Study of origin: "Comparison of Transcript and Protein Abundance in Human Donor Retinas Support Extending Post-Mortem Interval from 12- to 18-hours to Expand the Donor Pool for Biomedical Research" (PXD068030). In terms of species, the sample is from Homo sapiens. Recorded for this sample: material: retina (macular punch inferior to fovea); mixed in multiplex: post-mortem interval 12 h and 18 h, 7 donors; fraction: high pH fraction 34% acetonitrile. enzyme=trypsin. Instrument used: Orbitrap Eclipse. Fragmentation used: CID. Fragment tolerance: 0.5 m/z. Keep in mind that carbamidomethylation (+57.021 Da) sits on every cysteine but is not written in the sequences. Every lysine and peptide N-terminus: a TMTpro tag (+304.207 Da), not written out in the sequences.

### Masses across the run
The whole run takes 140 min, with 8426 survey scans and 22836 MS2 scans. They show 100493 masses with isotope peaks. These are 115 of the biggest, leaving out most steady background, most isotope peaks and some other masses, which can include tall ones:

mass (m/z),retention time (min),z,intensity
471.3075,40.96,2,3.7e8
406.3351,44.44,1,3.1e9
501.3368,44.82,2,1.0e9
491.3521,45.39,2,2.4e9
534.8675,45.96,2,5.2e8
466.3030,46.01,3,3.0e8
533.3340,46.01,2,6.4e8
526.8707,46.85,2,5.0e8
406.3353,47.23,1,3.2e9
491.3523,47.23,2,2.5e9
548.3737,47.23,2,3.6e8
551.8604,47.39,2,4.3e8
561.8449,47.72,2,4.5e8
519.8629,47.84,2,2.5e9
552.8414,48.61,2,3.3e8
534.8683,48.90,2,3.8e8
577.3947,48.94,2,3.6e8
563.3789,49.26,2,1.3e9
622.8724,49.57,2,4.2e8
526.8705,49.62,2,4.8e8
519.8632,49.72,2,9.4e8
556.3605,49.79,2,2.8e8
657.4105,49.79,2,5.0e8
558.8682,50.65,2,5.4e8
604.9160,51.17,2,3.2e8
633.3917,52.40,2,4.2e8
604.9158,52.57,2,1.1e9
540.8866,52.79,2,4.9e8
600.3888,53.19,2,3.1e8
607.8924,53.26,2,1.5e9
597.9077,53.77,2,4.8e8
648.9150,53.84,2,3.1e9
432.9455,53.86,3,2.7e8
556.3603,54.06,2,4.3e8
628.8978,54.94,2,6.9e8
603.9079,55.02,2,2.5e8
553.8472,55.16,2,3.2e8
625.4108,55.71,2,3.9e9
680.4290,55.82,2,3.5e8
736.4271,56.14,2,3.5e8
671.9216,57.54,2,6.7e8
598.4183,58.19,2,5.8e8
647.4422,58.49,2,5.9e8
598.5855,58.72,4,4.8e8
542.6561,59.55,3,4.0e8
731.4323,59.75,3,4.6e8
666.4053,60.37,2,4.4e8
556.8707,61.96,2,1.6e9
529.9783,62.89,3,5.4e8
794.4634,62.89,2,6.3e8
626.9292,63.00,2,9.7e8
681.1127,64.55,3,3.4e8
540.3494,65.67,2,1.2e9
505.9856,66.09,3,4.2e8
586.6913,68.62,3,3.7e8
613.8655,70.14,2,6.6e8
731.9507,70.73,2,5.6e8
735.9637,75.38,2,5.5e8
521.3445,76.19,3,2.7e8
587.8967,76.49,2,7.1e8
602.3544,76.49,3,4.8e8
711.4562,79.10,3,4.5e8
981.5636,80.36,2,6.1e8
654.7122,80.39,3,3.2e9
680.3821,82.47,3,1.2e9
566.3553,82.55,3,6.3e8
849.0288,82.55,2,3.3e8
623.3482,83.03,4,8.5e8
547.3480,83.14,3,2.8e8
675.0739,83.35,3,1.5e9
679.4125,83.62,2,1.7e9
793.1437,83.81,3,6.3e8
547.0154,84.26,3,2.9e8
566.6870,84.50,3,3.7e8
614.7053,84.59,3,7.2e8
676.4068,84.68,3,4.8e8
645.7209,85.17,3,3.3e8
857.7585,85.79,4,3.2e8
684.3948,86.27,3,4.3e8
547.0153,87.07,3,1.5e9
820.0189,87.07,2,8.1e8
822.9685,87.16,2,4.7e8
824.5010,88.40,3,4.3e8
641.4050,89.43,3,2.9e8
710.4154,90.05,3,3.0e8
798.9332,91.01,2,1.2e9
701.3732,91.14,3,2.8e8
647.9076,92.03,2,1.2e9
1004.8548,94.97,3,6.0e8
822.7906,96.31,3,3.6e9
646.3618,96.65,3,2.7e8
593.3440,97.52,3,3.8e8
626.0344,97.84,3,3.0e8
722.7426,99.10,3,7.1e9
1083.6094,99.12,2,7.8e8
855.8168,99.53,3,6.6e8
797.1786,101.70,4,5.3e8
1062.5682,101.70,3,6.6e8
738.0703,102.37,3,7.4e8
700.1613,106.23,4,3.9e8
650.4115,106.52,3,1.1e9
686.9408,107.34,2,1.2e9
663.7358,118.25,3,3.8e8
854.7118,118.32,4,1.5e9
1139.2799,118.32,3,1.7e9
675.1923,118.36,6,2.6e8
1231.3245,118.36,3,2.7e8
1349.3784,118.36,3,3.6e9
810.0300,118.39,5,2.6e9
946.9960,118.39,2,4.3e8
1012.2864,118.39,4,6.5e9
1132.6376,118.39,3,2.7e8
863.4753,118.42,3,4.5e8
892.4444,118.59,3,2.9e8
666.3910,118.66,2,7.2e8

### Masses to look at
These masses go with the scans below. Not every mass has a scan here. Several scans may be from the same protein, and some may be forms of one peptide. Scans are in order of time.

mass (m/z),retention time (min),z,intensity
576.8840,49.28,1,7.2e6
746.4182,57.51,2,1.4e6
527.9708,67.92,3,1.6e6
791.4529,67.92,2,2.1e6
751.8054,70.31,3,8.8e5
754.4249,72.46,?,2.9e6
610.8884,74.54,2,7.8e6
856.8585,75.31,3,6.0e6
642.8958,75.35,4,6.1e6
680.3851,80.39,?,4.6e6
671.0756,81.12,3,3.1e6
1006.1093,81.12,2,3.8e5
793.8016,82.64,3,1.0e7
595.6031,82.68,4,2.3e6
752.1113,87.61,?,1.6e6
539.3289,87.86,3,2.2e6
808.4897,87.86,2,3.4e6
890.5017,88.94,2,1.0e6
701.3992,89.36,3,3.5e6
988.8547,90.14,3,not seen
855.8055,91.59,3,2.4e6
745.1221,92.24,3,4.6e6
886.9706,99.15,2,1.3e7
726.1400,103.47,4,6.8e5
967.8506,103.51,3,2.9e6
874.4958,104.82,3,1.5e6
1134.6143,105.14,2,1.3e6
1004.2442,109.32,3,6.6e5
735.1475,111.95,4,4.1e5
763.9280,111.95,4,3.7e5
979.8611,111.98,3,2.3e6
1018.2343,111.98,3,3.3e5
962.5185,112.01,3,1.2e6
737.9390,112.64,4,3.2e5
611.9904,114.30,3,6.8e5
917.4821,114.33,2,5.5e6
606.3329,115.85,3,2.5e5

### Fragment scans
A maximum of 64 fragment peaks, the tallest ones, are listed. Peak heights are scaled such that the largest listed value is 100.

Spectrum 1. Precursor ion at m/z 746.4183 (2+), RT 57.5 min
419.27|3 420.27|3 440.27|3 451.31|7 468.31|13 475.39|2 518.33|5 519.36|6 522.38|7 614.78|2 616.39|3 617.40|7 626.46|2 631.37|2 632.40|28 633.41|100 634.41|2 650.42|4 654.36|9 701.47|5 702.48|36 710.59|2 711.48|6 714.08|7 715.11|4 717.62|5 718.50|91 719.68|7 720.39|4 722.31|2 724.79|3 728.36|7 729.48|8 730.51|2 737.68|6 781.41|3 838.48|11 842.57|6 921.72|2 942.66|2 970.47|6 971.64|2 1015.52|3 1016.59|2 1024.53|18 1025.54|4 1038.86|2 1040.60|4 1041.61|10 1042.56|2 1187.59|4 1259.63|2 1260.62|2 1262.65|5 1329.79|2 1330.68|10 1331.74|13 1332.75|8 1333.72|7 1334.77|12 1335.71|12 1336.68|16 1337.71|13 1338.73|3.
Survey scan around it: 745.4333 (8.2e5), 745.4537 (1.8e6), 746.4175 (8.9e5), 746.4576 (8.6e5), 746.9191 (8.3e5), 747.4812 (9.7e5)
Proposed sequence: YWGMQAK
Estimated probability: 99%
Fragment annotation:
451.31: y1 +K
522.38: y2 +A
650.42: y3 +Q
781.41: y4 +M
838.48: y5 +G
1024.53: y6 +W
468.31: b1 +Y
654.36: b2 +W
711.48: b3 +G
842.57: b4 +M
970.47: b5 +Q
1041.61: b6 +A
632.40: y3-H2O
633.41: y3-NH3
440.27: a1
626.46: a2
634.41: y3-NH3 13C
971.64: b5 13C
1025.54: y6 13C
1042.56: b6 13C

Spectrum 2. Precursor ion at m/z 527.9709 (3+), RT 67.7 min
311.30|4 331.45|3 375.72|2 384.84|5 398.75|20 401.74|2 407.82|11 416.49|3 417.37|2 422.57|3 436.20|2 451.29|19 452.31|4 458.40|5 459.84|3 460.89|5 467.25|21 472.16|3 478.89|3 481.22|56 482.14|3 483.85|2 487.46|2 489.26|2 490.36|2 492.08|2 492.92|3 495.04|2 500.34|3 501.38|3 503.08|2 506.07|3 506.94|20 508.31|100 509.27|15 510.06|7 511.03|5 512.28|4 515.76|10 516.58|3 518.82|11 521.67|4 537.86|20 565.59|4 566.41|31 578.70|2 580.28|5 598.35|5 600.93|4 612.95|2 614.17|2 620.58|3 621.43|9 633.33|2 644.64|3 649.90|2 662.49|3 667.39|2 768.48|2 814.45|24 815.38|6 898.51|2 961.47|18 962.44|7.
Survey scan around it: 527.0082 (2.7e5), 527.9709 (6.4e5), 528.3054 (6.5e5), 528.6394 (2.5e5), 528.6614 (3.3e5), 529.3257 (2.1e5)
Proposed sequence: QFSM[Oxidation]FLGK
Estimated probability: 98%
Fragment annotation:
451.29: y1 +K
508.31: y2 +G
621.43: y3 +L
768.48: y4 +F
384.84: y4^2
458.40: y5^2 +M[Oxidation]
580.28: b2 +QF
667.39: b3 +S
814.45: b4 +M[Oxidation]
407.82: b4^2
961.47: b5 +F
481.22: b5^2
537.86: b6^2 +L
566.41: b7^2 +G
490.36: y2-H2O
398.75: b4-H2O^2
452.31: y1 13C
509.27: y2 13C
815.38: b4 13C
962.44: b5 13C

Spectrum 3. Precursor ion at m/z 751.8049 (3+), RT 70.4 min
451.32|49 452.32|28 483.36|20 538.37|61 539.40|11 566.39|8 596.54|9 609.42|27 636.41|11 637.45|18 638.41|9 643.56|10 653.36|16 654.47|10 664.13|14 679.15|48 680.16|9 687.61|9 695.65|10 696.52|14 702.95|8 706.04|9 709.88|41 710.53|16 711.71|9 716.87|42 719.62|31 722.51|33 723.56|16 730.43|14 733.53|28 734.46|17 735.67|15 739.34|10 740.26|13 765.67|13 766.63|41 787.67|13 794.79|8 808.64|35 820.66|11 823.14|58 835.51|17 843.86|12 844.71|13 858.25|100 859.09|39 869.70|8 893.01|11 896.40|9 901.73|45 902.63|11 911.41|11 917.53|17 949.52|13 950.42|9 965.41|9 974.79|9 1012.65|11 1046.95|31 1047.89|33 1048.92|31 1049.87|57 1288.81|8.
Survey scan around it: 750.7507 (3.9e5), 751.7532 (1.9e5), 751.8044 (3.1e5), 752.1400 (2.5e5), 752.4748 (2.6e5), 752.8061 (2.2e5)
Proposed sequence: DLKPENLLLASK
Estimated probability: 99%
Fragment annotation:
451.32: y1 +K
538.37: y2 +S
609.42: y3 +A
722.51: y4 +L
835.51: y5 +L
1288.81: y9
917.53: y11^2 +LK
483.36: b3^2 +DLK
653.36: b6^2 +PEN
709.88: b7^2 +L
766.63: b8^2 +L
823.14: b9^2 +L
893.01: b11-H2O^2
596.54: y8^2 or b5^2
539.40: y2 13C
723.56: y4 13C

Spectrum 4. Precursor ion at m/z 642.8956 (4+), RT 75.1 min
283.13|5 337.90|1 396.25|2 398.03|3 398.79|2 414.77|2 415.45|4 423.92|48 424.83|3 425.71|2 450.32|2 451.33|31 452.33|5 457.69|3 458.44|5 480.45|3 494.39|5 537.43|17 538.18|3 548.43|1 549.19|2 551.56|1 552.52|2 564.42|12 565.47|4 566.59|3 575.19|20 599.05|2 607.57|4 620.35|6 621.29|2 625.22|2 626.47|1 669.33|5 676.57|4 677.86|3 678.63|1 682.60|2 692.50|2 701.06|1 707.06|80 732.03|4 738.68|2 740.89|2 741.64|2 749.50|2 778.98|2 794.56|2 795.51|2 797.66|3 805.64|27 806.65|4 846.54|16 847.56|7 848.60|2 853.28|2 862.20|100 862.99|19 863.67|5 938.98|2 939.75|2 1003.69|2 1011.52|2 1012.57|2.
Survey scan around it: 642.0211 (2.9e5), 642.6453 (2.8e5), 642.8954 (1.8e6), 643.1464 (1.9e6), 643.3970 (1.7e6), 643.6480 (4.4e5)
Proposed sequence: LKPQYLEELPGQLK
Estimated probability: 99%
Fragment annotation:
451.33: y1 +K
564.42: y2 +L
692.50: y3 +Q
749.50: y4 +G
846.54: y5 +P
423.92: y5^2
480.45: y6^2 +L
676.57: b6^2
805.64: b8^2 +EE
862.20: b9^2 +L
452.33: y1 13C
565.47: y2 13C
847.56: y5 13C

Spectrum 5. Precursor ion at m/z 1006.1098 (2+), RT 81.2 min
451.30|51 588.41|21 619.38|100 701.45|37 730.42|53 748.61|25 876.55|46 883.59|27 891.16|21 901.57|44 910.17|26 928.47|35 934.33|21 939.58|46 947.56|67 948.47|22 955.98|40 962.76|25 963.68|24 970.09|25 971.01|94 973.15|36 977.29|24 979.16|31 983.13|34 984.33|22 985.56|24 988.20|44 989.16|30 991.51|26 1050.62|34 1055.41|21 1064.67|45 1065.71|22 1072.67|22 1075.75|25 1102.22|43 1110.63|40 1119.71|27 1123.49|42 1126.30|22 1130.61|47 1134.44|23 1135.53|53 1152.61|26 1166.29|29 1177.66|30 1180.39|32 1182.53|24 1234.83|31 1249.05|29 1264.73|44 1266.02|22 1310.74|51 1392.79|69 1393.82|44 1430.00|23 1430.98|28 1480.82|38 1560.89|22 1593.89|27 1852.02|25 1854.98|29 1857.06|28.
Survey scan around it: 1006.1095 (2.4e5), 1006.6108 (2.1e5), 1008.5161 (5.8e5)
Proposed sequence: LLGISLYAEQPAK
Estimated probability: 99%
Fragment annotation:
451.30: y1 +K
619.38: y3 +PA
876.55: y5 +EQ
947.56: y6 +A
1110.63: y7 +Y
1310.74: y9 +SL
1480.82: y11 +GI
1593.89: y12 +L
588.41: b3 +LLG
701.45: b4 +I
901.57: b6 +SL
1064.67: b7 +Y
1264.73: b9 +AE
1392.79: b10 +Q
1560.89: b12 +PA
730.42: y4-NH3
883.59: b6-H2O
948.47: y6 13C
1065.71: b7 13C
1393.82: b10 13C

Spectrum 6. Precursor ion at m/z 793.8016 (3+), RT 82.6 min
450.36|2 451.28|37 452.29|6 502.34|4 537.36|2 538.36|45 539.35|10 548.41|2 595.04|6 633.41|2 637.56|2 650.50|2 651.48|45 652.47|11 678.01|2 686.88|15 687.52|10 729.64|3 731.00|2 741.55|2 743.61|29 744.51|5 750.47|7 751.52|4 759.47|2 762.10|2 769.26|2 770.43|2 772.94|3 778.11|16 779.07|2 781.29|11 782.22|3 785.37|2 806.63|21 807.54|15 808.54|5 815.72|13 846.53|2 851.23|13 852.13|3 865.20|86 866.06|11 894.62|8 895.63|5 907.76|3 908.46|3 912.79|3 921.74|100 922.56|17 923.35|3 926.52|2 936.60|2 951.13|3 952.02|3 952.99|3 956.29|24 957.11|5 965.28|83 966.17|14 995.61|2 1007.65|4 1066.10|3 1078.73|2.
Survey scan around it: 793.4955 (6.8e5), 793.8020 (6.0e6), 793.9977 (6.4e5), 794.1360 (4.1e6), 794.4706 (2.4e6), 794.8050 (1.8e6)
Proposed sequence: LAGHDINYLALSGVLSK
Estimated probability: 99%
Fragment annotation:
451.28: y1 +K
538.36: y2 +S
651.48: y3 +L
750.47: y4 +V
807.54: y5 +G
894.62: y6 +S
1007.65: y7 +L
1078.73: y8 +A
686.88: b10^2
743.61: b11^2 +L
815.72: b13^2 +SG
865.20: b14^2 +V
921.74: b15^2 +L
965.28: b16^2 +S
778.11: b12-H2O^2
806.63: b13-H2O^2
956.29: b16-H2O^2
452.29: y1 13C
539.35: y2 13C
652.47: y3 13C
751.52: y4 13C
808.54: y5 13C
895.63: y6 13C

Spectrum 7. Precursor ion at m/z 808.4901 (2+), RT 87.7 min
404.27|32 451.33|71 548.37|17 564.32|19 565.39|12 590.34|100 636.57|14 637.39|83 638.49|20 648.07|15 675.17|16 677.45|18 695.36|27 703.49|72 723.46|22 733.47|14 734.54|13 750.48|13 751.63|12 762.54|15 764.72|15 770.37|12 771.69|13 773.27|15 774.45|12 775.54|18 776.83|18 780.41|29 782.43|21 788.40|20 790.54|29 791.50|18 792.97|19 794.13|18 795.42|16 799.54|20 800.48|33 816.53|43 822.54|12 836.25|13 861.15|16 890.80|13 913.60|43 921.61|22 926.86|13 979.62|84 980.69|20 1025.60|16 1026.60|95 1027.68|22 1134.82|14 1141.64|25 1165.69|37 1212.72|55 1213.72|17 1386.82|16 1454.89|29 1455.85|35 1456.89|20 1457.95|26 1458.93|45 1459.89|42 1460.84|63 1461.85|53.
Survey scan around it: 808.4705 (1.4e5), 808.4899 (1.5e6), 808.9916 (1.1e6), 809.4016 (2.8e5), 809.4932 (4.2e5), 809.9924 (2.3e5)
Proposed sequence: VADLLYWK
Estimated probability: 99%
Fragment annotation:
451.33: y1 +K
637.39: y2 +W
800.48: y3 +Y
913.60: y4 +L
1026.60: y5 +L
1141.64: y6 +D
1212.72: y7 +A
404.27: b1 +V
590.34: b3 +AD
703.49: b4 +L
816.53: b5 +L
979.62: b6 +Y
1165.69: b7 +W
782.43: y3-H2O
799.54: precursor-H2O^2
638.49: y2 13C
980.69: b6 13C
1027.68: y5 13C
1213.72: y7 13C

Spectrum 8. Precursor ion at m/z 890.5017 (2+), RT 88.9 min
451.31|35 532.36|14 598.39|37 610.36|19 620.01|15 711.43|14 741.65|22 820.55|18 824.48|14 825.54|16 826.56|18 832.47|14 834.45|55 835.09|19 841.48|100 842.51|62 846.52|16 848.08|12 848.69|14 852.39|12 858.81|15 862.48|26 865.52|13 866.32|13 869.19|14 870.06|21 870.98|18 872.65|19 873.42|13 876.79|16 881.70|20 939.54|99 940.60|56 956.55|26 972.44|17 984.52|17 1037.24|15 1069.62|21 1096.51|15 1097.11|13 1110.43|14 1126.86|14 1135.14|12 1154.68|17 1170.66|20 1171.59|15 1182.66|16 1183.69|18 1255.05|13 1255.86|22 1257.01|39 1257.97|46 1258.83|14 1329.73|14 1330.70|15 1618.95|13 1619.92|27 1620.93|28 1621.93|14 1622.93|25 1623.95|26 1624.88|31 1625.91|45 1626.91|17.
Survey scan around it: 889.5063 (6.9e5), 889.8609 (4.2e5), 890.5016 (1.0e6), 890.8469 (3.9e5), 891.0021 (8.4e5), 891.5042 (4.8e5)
Proposed sequence: SAFTLDGWFK
Estimated probability: 99%
Fragment annotation:
451.31: y1 +K
598.39: y2 +F
841.48: y4 +GW
956.55: y5 +D
1069.62: y6 +L
1170.66: y7 +T
610.36: b3 +SAF
711.43: b4 +T
824.48: b5 +L
939.54: b6 +D
1182.66: b8 +GW
1329.73: b9 +F
881.70: precursor-H2O^2
842.51: y4 13C
940.60: b6 13C
1171.59: y7 13C

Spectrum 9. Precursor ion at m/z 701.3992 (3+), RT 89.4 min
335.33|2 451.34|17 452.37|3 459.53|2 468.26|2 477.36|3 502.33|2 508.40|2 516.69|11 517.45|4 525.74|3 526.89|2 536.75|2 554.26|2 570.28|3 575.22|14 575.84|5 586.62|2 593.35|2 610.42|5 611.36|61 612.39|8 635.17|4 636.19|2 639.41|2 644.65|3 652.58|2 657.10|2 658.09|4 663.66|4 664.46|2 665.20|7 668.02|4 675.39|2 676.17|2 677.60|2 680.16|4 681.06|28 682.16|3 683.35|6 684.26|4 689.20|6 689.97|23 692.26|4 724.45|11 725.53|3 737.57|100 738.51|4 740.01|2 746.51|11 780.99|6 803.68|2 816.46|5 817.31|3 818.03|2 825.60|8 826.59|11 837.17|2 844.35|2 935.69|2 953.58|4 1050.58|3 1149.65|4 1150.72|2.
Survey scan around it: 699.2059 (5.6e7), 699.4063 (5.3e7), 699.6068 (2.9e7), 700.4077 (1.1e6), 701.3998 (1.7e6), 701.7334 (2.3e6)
Proposed sequence: SPDLVSFVQTLCK
Estimated probability: 99%
Fragment annotation:
451.34: y1 +K
611.36: y2 +C
724.45: y3 +L
825.60: y4 +T
953.58: y5 +Q
477.36: y5^2
816.46: b5
1050.58: b7 +SF
1149.65: b8 +V
575.22: b8^2
639.41: b9^2 +Q
689.97: b10^2 +T
746.51: b11^2 +L
826.59: b12^2 +C
593.35: y2-H2O
516.69: b7-H2O^2
681.06: b10-H2O^2
737.57: b11-H2O^2
612.39: y2 13C
725.53: y3 13C
817.31: b5 13C
1150.72: b8 13C

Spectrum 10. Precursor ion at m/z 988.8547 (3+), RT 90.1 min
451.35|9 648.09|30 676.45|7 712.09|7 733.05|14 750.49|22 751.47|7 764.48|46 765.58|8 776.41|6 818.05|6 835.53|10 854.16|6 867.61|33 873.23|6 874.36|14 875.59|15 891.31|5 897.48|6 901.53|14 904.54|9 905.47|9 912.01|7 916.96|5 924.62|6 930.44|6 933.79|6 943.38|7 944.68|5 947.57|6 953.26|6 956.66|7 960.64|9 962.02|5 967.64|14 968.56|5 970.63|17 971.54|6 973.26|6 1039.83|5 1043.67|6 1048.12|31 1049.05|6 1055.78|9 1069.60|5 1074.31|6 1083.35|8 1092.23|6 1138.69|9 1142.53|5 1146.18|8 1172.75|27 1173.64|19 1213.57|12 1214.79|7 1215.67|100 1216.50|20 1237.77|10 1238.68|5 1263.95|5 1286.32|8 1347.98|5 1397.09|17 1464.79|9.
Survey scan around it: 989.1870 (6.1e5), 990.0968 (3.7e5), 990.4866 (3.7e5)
Proposed sequence: AAWYTAGIVGGLSTVAM[Oxidation]CAPSEK
Estimated probability: 99%
Fragment annotation:
451.35: y1 +K
764.48: y4 +PSE
835.53: y5 +A
1142.53: y7 +M[Oxidation]C
1213.57: y8 +A
970.63: y16^2
897.48: b5
968.56: b6 +A
1138.69: b8 +GI
1237.77: b9 +V
676.45: b11^2 +GG
1464.79: b12 +L
733.05: b12^2
776.41: b13^2 +S
912.01: b16^2 +TVA
818.05: b14-H2O^2
867.61: b15-H2O^2
1092.23: b19-H2O^2
648.09: b10^2 or y9-H2O^2
765.58: y4 13C
1238.68: b9 13C

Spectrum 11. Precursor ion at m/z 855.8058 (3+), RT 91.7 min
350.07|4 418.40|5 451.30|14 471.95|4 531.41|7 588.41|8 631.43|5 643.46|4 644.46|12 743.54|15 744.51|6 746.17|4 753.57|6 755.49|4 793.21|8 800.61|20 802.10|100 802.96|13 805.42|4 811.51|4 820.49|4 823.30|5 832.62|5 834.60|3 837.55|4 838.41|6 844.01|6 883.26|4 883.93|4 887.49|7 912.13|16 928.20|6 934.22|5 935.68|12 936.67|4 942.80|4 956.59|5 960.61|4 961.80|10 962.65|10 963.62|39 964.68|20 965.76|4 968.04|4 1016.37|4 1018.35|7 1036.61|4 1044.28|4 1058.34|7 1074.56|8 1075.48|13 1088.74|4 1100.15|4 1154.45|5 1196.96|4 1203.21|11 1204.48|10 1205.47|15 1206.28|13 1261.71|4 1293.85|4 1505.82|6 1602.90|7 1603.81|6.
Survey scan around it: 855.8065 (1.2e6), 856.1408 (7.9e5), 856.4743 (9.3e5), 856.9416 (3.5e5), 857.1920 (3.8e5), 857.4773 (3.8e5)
Proposed sequence: ILLVGYPPFWDEDQHK
Estimated probability: 99%
Fragment annotation:
451.30: y1 +K
588.41: y2 +H
960.61: y5 +EDQ
1075.48: y6 +D
1261.71: y7 +W
631.43: y7^2
1505.82: y9 +PF
753.57: y9^2
1602.90: y10 +P
802.10: y10^2
912.13: y12^2 +GY
961.80: y13^2 +V
1074.56: y15^2 +LL
418.40: b1 +I
531.41: b2 +L
644.46: b3 +L
743.54: b4 +V
800.61: b5 +G
963.62: b6 +Y
746.17: b10^2
935.68: a6
793.21: y10-H2O^2 or y10-NH3^2
744.51: b4 13C
964.68: b6 13C
1603.81: y10 13C

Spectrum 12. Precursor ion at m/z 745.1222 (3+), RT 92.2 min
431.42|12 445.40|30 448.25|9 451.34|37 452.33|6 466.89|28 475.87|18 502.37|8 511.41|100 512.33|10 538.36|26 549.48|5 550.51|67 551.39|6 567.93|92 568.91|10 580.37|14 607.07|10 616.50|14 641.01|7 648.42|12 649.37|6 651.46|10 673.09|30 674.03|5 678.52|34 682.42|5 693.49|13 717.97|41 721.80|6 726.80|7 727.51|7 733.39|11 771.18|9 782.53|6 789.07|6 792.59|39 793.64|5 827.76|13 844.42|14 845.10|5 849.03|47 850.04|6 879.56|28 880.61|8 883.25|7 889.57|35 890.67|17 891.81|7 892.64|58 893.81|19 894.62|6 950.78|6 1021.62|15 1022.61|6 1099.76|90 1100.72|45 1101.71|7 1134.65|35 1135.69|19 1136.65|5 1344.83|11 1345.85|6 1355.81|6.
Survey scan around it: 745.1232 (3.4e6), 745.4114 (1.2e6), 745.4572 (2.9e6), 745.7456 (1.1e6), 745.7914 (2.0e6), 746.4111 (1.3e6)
Proposed sequence: LMVSGSAALPLPVLEK
Estimated probability: 99%
Fragment annotation:
451.34: y1 +K
580.37: y2 +E
693.49: y3 +L
792.59: y4 +V
889.57: y5 +P
445.40: y5^2
1099.76: y7 +PL
550.51: y7^2
607.07: y8^2 +L
549.48: b2 +LM
648.42: b3 +V
879.56: b6 +SGS
475.87: b7^2 +A
1021.62: b8 +A
511.41: b8^2
1134.65: b9 +L
567.93: b9^2
616.50: b10^2 +P
1344.83: b11 +L
673.09: b11^2
771.18: b13^2 +PV
827.76: b14^2 +L
883.25: b15-H2O^2
452.33: y1 13C
649.37: b3 13C
880.61: b6 13C
890.67: y5 13C
1022.61: b8 13C
1100.72: y7 13C
1135.69: b9 13C
1345.85: b11 13C

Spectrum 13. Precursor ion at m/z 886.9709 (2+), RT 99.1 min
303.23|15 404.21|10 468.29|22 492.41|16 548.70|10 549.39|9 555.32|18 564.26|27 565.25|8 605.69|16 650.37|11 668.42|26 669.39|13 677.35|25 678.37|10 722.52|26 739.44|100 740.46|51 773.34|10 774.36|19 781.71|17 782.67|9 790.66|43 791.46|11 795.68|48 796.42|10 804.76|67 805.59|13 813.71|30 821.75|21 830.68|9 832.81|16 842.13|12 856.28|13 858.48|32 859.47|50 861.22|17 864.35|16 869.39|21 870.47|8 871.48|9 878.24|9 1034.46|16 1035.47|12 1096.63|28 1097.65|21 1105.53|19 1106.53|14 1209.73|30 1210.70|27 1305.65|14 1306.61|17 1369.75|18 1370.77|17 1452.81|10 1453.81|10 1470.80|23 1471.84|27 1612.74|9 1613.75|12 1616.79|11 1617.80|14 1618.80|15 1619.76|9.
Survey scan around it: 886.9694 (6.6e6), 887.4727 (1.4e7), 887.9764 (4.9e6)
Proposed sequence: YSIAFPLLCTHF
Estimated probability: 99%
Fragment annotation:
303.23: y2 +HF
404.21: y3 +T
564.26: y4 +C
677.35: y5 +L
1034.46: y8 +FPL
1105.53: y9 +A
1305.65: y11 +SI
468.29: b1 +Y
555.32: b2 +S
668.42: b3 +I
739.44: b4 +A
1096.63: b7 +FPL
1209.73: b8 +L
1369.75: b9 +C
1470.80: b10 +T
804.76: b11^2 +H
869.39: y7-H2O
650.37: b3-H2O
1452.81: b10-H2O
795.68: b11-H2O^2
858.48: a5
878.24: precursor-H2O^2
565.25: y4 13C
669.39: b3 13C
678.37: y5 13C
740.46: b4 13C
870.47: y7-H2O 13C
1035.47: y8 13C
1097.65: b7 13C
1106.53: y9 13C
1210.70: b8 13C
1370.77: b9 13C

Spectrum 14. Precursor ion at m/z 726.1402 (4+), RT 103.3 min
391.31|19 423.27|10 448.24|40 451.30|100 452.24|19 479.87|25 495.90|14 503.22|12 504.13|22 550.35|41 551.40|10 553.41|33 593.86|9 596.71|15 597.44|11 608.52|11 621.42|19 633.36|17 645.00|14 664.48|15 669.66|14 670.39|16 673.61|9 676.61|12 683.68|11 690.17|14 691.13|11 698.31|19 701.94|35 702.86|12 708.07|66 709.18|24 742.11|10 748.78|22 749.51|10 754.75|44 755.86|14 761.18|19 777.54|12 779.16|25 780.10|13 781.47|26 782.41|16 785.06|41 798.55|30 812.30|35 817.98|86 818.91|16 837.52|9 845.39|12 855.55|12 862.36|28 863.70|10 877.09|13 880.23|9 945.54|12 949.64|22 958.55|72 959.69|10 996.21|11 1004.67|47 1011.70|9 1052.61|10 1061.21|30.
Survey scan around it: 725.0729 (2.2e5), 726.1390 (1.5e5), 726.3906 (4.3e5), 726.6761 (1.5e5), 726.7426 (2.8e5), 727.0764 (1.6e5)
Proposed sequence: ELLNALFSNPM[Oxidation]DDNLICAVK
Estimated probability: 99%
Fragment annotation:
451.30: y1 +K
550.35: y2 +V
621.42: y3 +A
781.47: y4 +C
798.55: y11^2
855.55: y12^2 +N
845.39: b5
958.55: b6 +L
1004.67: b15^2
1061.21: b16^2 +I
452.24: y1 13C
551.40: y2 13C
782.41: y4 13C
959.69: b6 13C

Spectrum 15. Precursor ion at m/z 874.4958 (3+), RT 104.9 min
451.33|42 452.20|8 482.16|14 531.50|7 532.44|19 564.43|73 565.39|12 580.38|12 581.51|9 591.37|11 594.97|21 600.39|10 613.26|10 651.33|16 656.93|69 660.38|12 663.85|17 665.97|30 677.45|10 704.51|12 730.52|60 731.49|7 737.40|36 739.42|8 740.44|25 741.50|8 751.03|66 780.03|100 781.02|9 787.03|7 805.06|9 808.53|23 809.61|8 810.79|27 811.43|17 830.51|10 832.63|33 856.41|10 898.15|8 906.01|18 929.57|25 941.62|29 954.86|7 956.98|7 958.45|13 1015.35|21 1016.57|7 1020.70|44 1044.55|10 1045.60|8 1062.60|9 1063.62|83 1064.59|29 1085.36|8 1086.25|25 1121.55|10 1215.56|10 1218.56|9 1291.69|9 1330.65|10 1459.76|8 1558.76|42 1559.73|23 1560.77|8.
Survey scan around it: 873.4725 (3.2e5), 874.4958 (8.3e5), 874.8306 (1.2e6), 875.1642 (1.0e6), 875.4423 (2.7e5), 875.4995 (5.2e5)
Proposed sequence: TWFYITTIEVPDSSILK
Estimated probability: 99%
Fragment annotation:
451.33: y1 +K
564.43: y2 +L
677.45: y3 +I
1063.62: y7
532.44: y7^2
1291.69: y9 +EV
739.42: b3 +TWF
1330.65: b8
665.97: b8^2
1459.76: b9 +E
730.52: b9^2
1558.76: b10 +V
780.03: b10^2
929.57: b13^2 +PDS
1086.25: b16^2 +SIL
660.38: y3-NH3
656.93: b8-H2O^2
1020.70: b15-H2O^2
452.20: y1 13C
565.39: y2 13C
1064.59: y7 13C
1559.73: b10 13C

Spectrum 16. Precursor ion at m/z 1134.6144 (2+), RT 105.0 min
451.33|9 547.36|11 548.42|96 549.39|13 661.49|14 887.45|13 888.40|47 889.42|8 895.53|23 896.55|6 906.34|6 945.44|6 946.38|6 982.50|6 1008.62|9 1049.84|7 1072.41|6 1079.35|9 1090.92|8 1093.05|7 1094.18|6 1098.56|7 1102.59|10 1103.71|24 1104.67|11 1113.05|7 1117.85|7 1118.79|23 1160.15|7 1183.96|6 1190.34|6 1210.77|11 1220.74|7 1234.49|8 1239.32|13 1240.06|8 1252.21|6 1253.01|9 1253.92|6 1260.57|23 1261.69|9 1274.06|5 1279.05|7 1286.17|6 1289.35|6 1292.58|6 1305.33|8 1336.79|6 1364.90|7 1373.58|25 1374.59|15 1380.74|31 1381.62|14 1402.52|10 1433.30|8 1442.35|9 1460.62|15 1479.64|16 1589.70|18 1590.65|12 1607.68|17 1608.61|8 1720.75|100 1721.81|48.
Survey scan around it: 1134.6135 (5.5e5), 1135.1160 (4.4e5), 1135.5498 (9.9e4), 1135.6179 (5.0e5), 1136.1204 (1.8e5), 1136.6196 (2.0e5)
Proposed sequence: SFSFDGWEISFIPK
Estimated probability: 99%
Fragment annotation:
451.33: y1 +K
548.42: y2 +P
661.49: y3 +I
895.53: y5 +SF
1008.62: y6 +I
1380.74: y9 +GWE
888.40: b5
945.44: b6 +G
1260.57: b8 +WE
1373.58: b9 +I
1460.62: b10 +S
1607.68: b11 +F
1720.75: b12 +I
1589.70: b11-H2O
549.39: y2 13C
889.42: b5 13C
896.55: y5 13C
1261.69: b8 13C
1374.59: b9 13C
1381.62: y9 13C
1590.65: b11-H2O 13C
1608.61: b11 13C
1721.81: b12 13C

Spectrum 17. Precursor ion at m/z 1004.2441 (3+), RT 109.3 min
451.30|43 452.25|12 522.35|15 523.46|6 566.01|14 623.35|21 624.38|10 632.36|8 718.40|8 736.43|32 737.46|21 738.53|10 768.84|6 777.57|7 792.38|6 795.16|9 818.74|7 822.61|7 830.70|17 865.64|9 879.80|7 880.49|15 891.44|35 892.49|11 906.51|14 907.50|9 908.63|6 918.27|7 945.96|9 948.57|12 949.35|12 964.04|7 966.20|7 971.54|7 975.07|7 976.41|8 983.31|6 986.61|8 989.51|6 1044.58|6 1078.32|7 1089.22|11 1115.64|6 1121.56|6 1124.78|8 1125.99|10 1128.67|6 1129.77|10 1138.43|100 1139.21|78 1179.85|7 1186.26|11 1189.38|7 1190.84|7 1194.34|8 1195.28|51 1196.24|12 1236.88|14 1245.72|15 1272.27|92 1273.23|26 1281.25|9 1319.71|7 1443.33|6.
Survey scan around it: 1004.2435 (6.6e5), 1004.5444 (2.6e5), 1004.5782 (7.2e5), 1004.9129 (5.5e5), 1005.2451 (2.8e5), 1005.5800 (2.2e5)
Proposed sequence: VLLFEPSNGTLLAVMDGNVITAK
Estimated probability: 90%
Fragment annotation:
451.30: y1 +K
522.35: y2 +A
623.35: y3 +T
736.43: y4 +I
1121.56: y8
777.57: b4
906.51: b5 +E
795.16: b12^2
830.70: b13^2 +A
880.49: b14^2 +V
945.96: b15^2 +M
1138.43: b19^2
718.40: y4-H2O
989.51: y7-NH3
452.25: y1 13C
523.46: y2 13C
624.38: y3 13C
907.50: b5 13C

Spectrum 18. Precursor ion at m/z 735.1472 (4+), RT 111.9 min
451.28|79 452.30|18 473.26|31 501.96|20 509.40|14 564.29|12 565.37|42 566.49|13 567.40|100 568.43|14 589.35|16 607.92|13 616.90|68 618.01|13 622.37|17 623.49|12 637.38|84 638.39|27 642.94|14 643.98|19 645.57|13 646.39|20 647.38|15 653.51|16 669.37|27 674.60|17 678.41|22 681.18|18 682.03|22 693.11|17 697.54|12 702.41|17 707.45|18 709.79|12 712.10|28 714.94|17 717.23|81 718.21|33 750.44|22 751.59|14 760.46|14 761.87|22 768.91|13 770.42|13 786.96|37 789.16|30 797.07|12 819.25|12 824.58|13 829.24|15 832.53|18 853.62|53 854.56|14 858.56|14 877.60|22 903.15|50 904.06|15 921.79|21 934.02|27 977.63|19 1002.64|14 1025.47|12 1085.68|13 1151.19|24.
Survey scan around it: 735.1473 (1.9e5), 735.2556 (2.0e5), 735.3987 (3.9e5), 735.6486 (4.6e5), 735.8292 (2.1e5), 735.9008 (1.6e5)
Proposed sequence: GQVIDANMVEGTAYLSSFLWK
Estimated probability: 99%
Fragment annotation:
451.28: y1 +K
637.38: y2 +W
750.44: y3 +L
789.16: y11^2
853.62: y12^2 +E
903.15: y13^2 +V
1025.47: y15^2 +NM
589.35: b3 +GQV
702.41: b4 +I
1002.64: b7 +DAN
877.60: b14^2
934.02: b15^2 +L
977.63: b16^2 +S
1151.19: b19^2 +SFL
473.26: b2-NH3
786.96: b13-H2O^2
709.79: b11^2 or y9^2
760.46: y10^2 or b12^2
452.30: y1 13C
638.39: y2 13C
751.59: y3 13C

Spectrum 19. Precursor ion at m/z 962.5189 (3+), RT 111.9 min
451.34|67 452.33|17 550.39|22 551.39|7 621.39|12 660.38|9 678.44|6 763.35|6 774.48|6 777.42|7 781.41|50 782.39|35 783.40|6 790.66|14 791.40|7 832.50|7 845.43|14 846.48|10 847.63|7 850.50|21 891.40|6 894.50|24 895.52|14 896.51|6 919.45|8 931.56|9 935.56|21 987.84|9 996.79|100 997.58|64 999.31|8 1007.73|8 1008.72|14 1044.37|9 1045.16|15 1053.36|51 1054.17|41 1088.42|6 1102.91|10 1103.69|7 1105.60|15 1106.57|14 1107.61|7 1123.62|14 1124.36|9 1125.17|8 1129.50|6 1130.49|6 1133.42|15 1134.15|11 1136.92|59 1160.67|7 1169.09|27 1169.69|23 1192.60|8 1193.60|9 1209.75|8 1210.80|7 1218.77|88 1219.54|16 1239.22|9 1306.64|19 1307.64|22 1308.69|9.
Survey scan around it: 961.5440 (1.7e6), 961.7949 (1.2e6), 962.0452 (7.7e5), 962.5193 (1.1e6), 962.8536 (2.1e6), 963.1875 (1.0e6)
Against scan 14, the neutral mass is about 16.00 Da lighter. Recurring here: that scan's b5, y1, y2, y3 and y4. Moved by the same mass, divided by the ion's charge: scan 14's b15^2 to 996.79, b16^2 to 1053.36, y11^2 to 790.66.
Proposed sequence: ELLNALFSNPMDDNLICAVK
Estimated probability: 99%
Fragment annotation:
451.34: y1 +K
550.39: y2 +V
621.39: y3 +A
781.41: y4 +C
894.50: y5 +I
1007.73: y6 +L
790.66: y11^2
891.40: y13^2 +SN
660.38: b3 +ELL
774.48: b4 +N
845.43: b5 +A
1105.60: b7 +LF
1192.60: b8 +S
1306.64: b9 +N
996.79: b15^2
1053.36: b16^2 +I
763.35: y4-H2O
452.33: y1 13C
551.39: y2 13C
895.52: y5 13C

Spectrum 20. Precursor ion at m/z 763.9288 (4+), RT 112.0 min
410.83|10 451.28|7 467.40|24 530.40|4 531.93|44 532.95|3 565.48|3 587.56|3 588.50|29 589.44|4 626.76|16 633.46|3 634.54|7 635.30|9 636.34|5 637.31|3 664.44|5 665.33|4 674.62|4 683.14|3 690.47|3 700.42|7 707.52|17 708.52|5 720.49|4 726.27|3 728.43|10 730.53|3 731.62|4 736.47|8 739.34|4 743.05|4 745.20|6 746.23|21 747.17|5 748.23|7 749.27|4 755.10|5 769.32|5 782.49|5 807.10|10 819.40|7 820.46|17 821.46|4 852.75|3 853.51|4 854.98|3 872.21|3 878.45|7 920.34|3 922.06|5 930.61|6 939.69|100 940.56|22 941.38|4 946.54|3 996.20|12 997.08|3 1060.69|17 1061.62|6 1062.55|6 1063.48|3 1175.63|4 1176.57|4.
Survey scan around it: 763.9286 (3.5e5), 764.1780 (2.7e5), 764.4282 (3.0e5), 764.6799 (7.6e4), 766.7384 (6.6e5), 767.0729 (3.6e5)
Proposed sequence: ALFALLEIPKGDDELAIDVMDR
Estimated probability: 99%
Fragment annotation:
635.30: y5
748.23: y6 +I
819.40: y7 +A
939.69: y14^2
626.76: y14^3
996.20: y15^2 +I
1060.69: y16^2 +E
707.52: b4
820.46: b5 +L
1175.63: b8 +LEI
708.52: b4 13C
749.27: y6 13C
821.46: b5 13C

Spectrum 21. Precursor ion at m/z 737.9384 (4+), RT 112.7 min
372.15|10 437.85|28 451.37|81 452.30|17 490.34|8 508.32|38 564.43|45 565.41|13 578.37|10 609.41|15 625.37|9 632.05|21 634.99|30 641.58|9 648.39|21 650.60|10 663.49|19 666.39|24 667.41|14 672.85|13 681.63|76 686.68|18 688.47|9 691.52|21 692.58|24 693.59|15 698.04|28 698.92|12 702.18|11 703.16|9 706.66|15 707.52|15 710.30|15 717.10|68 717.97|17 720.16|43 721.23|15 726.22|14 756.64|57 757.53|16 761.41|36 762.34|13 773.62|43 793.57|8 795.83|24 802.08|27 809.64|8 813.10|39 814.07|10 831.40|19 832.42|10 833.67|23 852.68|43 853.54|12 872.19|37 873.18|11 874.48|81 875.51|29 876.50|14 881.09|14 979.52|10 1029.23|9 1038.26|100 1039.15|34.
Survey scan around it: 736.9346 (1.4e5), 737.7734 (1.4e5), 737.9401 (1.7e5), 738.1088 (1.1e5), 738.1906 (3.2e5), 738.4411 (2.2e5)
Proposed sequence: NALTGLPPGLFQASATLDTLVLK
Estimated probability: 90%
Fragment annotation:
451.37: y1 +K
564.43: y2 +L
663.49: y3 +V
1038.26: y17^2
490.34: b2 +NA
761.41: b5 +LTG
874.48: b6 +L
872.19: b15^2
452.30: y1 13C
565.41: y2 13C
762.34: b5 13C
875.51: b6 13C

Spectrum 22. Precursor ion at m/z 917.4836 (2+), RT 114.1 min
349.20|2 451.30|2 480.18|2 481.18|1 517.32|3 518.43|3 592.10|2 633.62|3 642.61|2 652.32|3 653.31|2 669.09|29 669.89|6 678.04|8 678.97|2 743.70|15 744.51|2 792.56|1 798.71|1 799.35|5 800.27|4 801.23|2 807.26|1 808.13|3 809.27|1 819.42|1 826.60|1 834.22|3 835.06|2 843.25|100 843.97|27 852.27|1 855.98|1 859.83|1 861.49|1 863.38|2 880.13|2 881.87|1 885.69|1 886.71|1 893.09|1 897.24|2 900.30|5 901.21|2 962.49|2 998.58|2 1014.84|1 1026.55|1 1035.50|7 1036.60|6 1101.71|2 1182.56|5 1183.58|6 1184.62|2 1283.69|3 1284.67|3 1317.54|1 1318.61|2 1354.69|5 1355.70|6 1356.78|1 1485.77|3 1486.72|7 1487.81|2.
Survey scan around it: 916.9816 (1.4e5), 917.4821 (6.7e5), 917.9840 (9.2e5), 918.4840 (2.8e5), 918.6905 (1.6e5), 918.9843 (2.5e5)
Proposed sequence: LVYQNIFTAMQAM
Estimated probability: 90%
Fragment annotation:
480.18: y4
799.35: y7 +FTA
517.32: b2 +LV
1035.50: b6
1182.56: b7 +F
1283.69: b8 +T
1354.69: b9 +A
1485.77: b10 +M

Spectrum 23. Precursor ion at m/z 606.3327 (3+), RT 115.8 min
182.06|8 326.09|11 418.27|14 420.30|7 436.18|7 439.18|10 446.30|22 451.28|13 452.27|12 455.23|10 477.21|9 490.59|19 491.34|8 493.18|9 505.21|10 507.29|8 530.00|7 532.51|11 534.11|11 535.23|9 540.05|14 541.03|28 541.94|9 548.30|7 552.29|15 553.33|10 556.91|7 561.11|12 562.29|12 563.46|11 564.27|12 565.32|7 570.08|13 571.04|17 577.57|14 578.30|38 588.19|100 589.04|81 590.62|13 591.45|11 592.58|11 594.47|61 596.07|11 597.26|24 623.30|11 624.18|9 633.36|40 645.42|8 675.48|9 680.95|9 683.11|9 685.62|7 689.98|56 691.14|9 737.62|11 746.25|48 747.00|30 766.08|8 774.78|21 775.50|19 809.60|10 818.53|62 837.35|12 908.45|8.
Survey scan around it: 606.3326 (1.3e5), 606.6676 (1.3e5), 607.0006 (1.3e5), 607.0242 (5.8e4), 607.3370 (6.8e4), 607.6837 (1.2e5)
Proposed sequence: LPCSFATLALLGSY
Estimated probability: 90%
Fragment annotation:
182.06: y1 +Y
326.09: y3 +GS
439.18: y4 +L
552.29: y5 +L
623.30: y6 +A
837.35: y8 +TL
908.45: y9 +A
418.27: b1 +L
675.48: b3 +PC
633.36: b9^2
689.98: b10^2 +L
746.25: b11^2 +L
818.53: b13^2 +GS
737.62: b11-H2O^2
809.60: b13-H2O^2

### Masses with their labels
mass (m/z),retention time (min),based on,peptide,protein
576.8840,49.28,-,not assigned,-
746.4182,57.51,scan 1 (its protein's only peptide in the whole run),YWGMQAK,PITPNM1 (rests on one peptide)
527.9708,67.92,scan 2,QFSM[Oxidation]FLGK,GSTM3
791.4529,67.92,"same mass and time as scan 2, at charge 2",QFSM[Oxidation]FLGK,GSTM3
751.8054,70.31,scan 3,DLKPENLLLASK,CAMK2B (or a close relative)
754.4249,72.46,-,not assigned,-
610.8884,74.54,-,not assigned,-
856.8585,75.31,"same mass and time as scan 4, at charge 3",LKPQYLEELPGQLK,GSTM3
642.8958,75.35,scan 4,LKPQYLEELPGQLK,GSTM3
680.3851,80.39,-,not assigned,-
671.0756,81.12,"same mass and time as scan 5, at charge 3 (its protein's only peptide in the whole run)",LLGISLYAEQPAK,MIPEP (rests on one peptide)
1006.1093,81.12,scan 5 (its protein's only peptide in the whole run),LLGISLYAEQPAK,MIPEP (rests on one peptide)
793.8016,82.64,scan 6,LAGHDINYLALSGVLSK,AMACR
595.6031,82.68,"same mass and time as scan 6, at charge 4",LAGHDINYLALSGVLSK,AMACR
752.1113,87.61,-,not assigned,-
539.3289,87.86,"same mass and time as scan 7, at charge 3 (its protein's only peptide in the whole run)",VADLLYWK,RTN2 (rests on one peptide)
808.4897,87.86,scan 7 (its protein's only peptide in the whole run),VADLLYWK,RTN2 (rests on one peptide)
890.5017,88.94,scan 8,SAFTLDGWFK,ACSF3
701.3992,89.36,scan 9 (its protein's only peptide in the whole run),SPDLVSFVQTLCK,NEUROD1 (rests on one peptide)
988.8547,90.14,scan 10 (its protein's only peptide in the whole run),AAWYTAGIVGGLSTVAM[Oxidation]CAPSEK,GHITM (rests on one peptide)
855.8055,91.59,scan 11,ILLVGYPPFWDEDQHK,CAMK2B (or a close relative)
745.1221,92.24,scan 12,LMVSGSAALPLPVLEK,ACSF3
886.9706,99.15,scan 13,YSIAFPLLCTHF,NCKAP1
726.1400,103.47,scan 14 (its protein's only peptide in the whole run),ELLNALFSNPM[Oxidation]DDNLICAVK,PAIP1 (rests on one peptide)
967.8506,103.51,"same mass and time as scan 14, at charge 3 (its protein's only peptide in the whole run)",ELLNALFSNPM[Oxidation]DDNLICAVK,PAIP1 (rests on one peptide)
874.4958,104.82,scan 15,TWFYITTIEVPDSSILK,DENND10
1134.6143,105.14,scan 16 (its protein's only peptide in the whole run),SFSFDGWEISFIPK,TNR (rests on one peptide)
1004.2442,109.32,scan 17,VLLFEPSNGTLLAVMDGNVITAK,CRYM
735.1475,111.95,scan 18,GQVIDANMVEGTAYLSSFLWK,AMACR
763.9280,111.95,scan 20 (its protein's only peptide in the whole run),ALFALLEIPKGDDELAIDVMDR,FRYL (rests on one peptide)
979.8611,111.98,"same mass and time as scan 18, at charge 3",GQVIDANMVEGTAYLSSFLWK,AMACR
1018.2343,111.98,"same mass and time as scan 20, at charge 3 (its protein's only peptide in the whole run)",ALFALLEIPKGDDELAIDVMDR,FRYL (rests on one peptide)
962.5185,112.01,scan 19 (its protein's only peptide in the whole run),ELLNALFSNPMDDNLICAVK,PAIP1 (rests on one peptide)
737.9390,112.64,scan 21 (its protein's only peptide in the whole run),NALTGLPPGLFQASATLDTLVLK,LRG1 (rests on one peptide)
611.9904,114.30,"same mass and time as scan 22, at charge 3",LVYQNIFTAMQAM,GNAQ (or a close relative)
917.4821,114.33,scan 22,LVYQNIFTAMQAM,GNAQ (or a close relative)
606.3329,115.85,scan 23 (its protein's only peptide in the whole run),LPCSFATLALLGSY,EPB41 (rests on one peptide)

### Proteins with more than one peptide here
- Scans 2 and 4: 2 peptides of Glutathione S-transferase Mu 3 (GSTM3, P21266). These scans cover residues 127-148 of its 225 residues.
- Scans 3 and 11: 2 peptides of Calcium/calmodulin-dependent protein kinase type II subunit beta (CAMK2B, Q13554). These scans cover residues 136-147 and 206-221 of its 666 residues. Each could also come from a close relative.
- Scans 6 and 18: 2 peptides of Alpha-methylacyl-CoA racemase (AMACR, Q9UHK6). These scans cover residues 119-135 and 177-197 of its 382 residues.
- Scans 8 and 12: 2 peptides of Malonate--CoA ligase ACSF3, mitochondrial (ACSF3, Q4G176). These scans cover residues 327-342 and 445-454 of its 576 residues.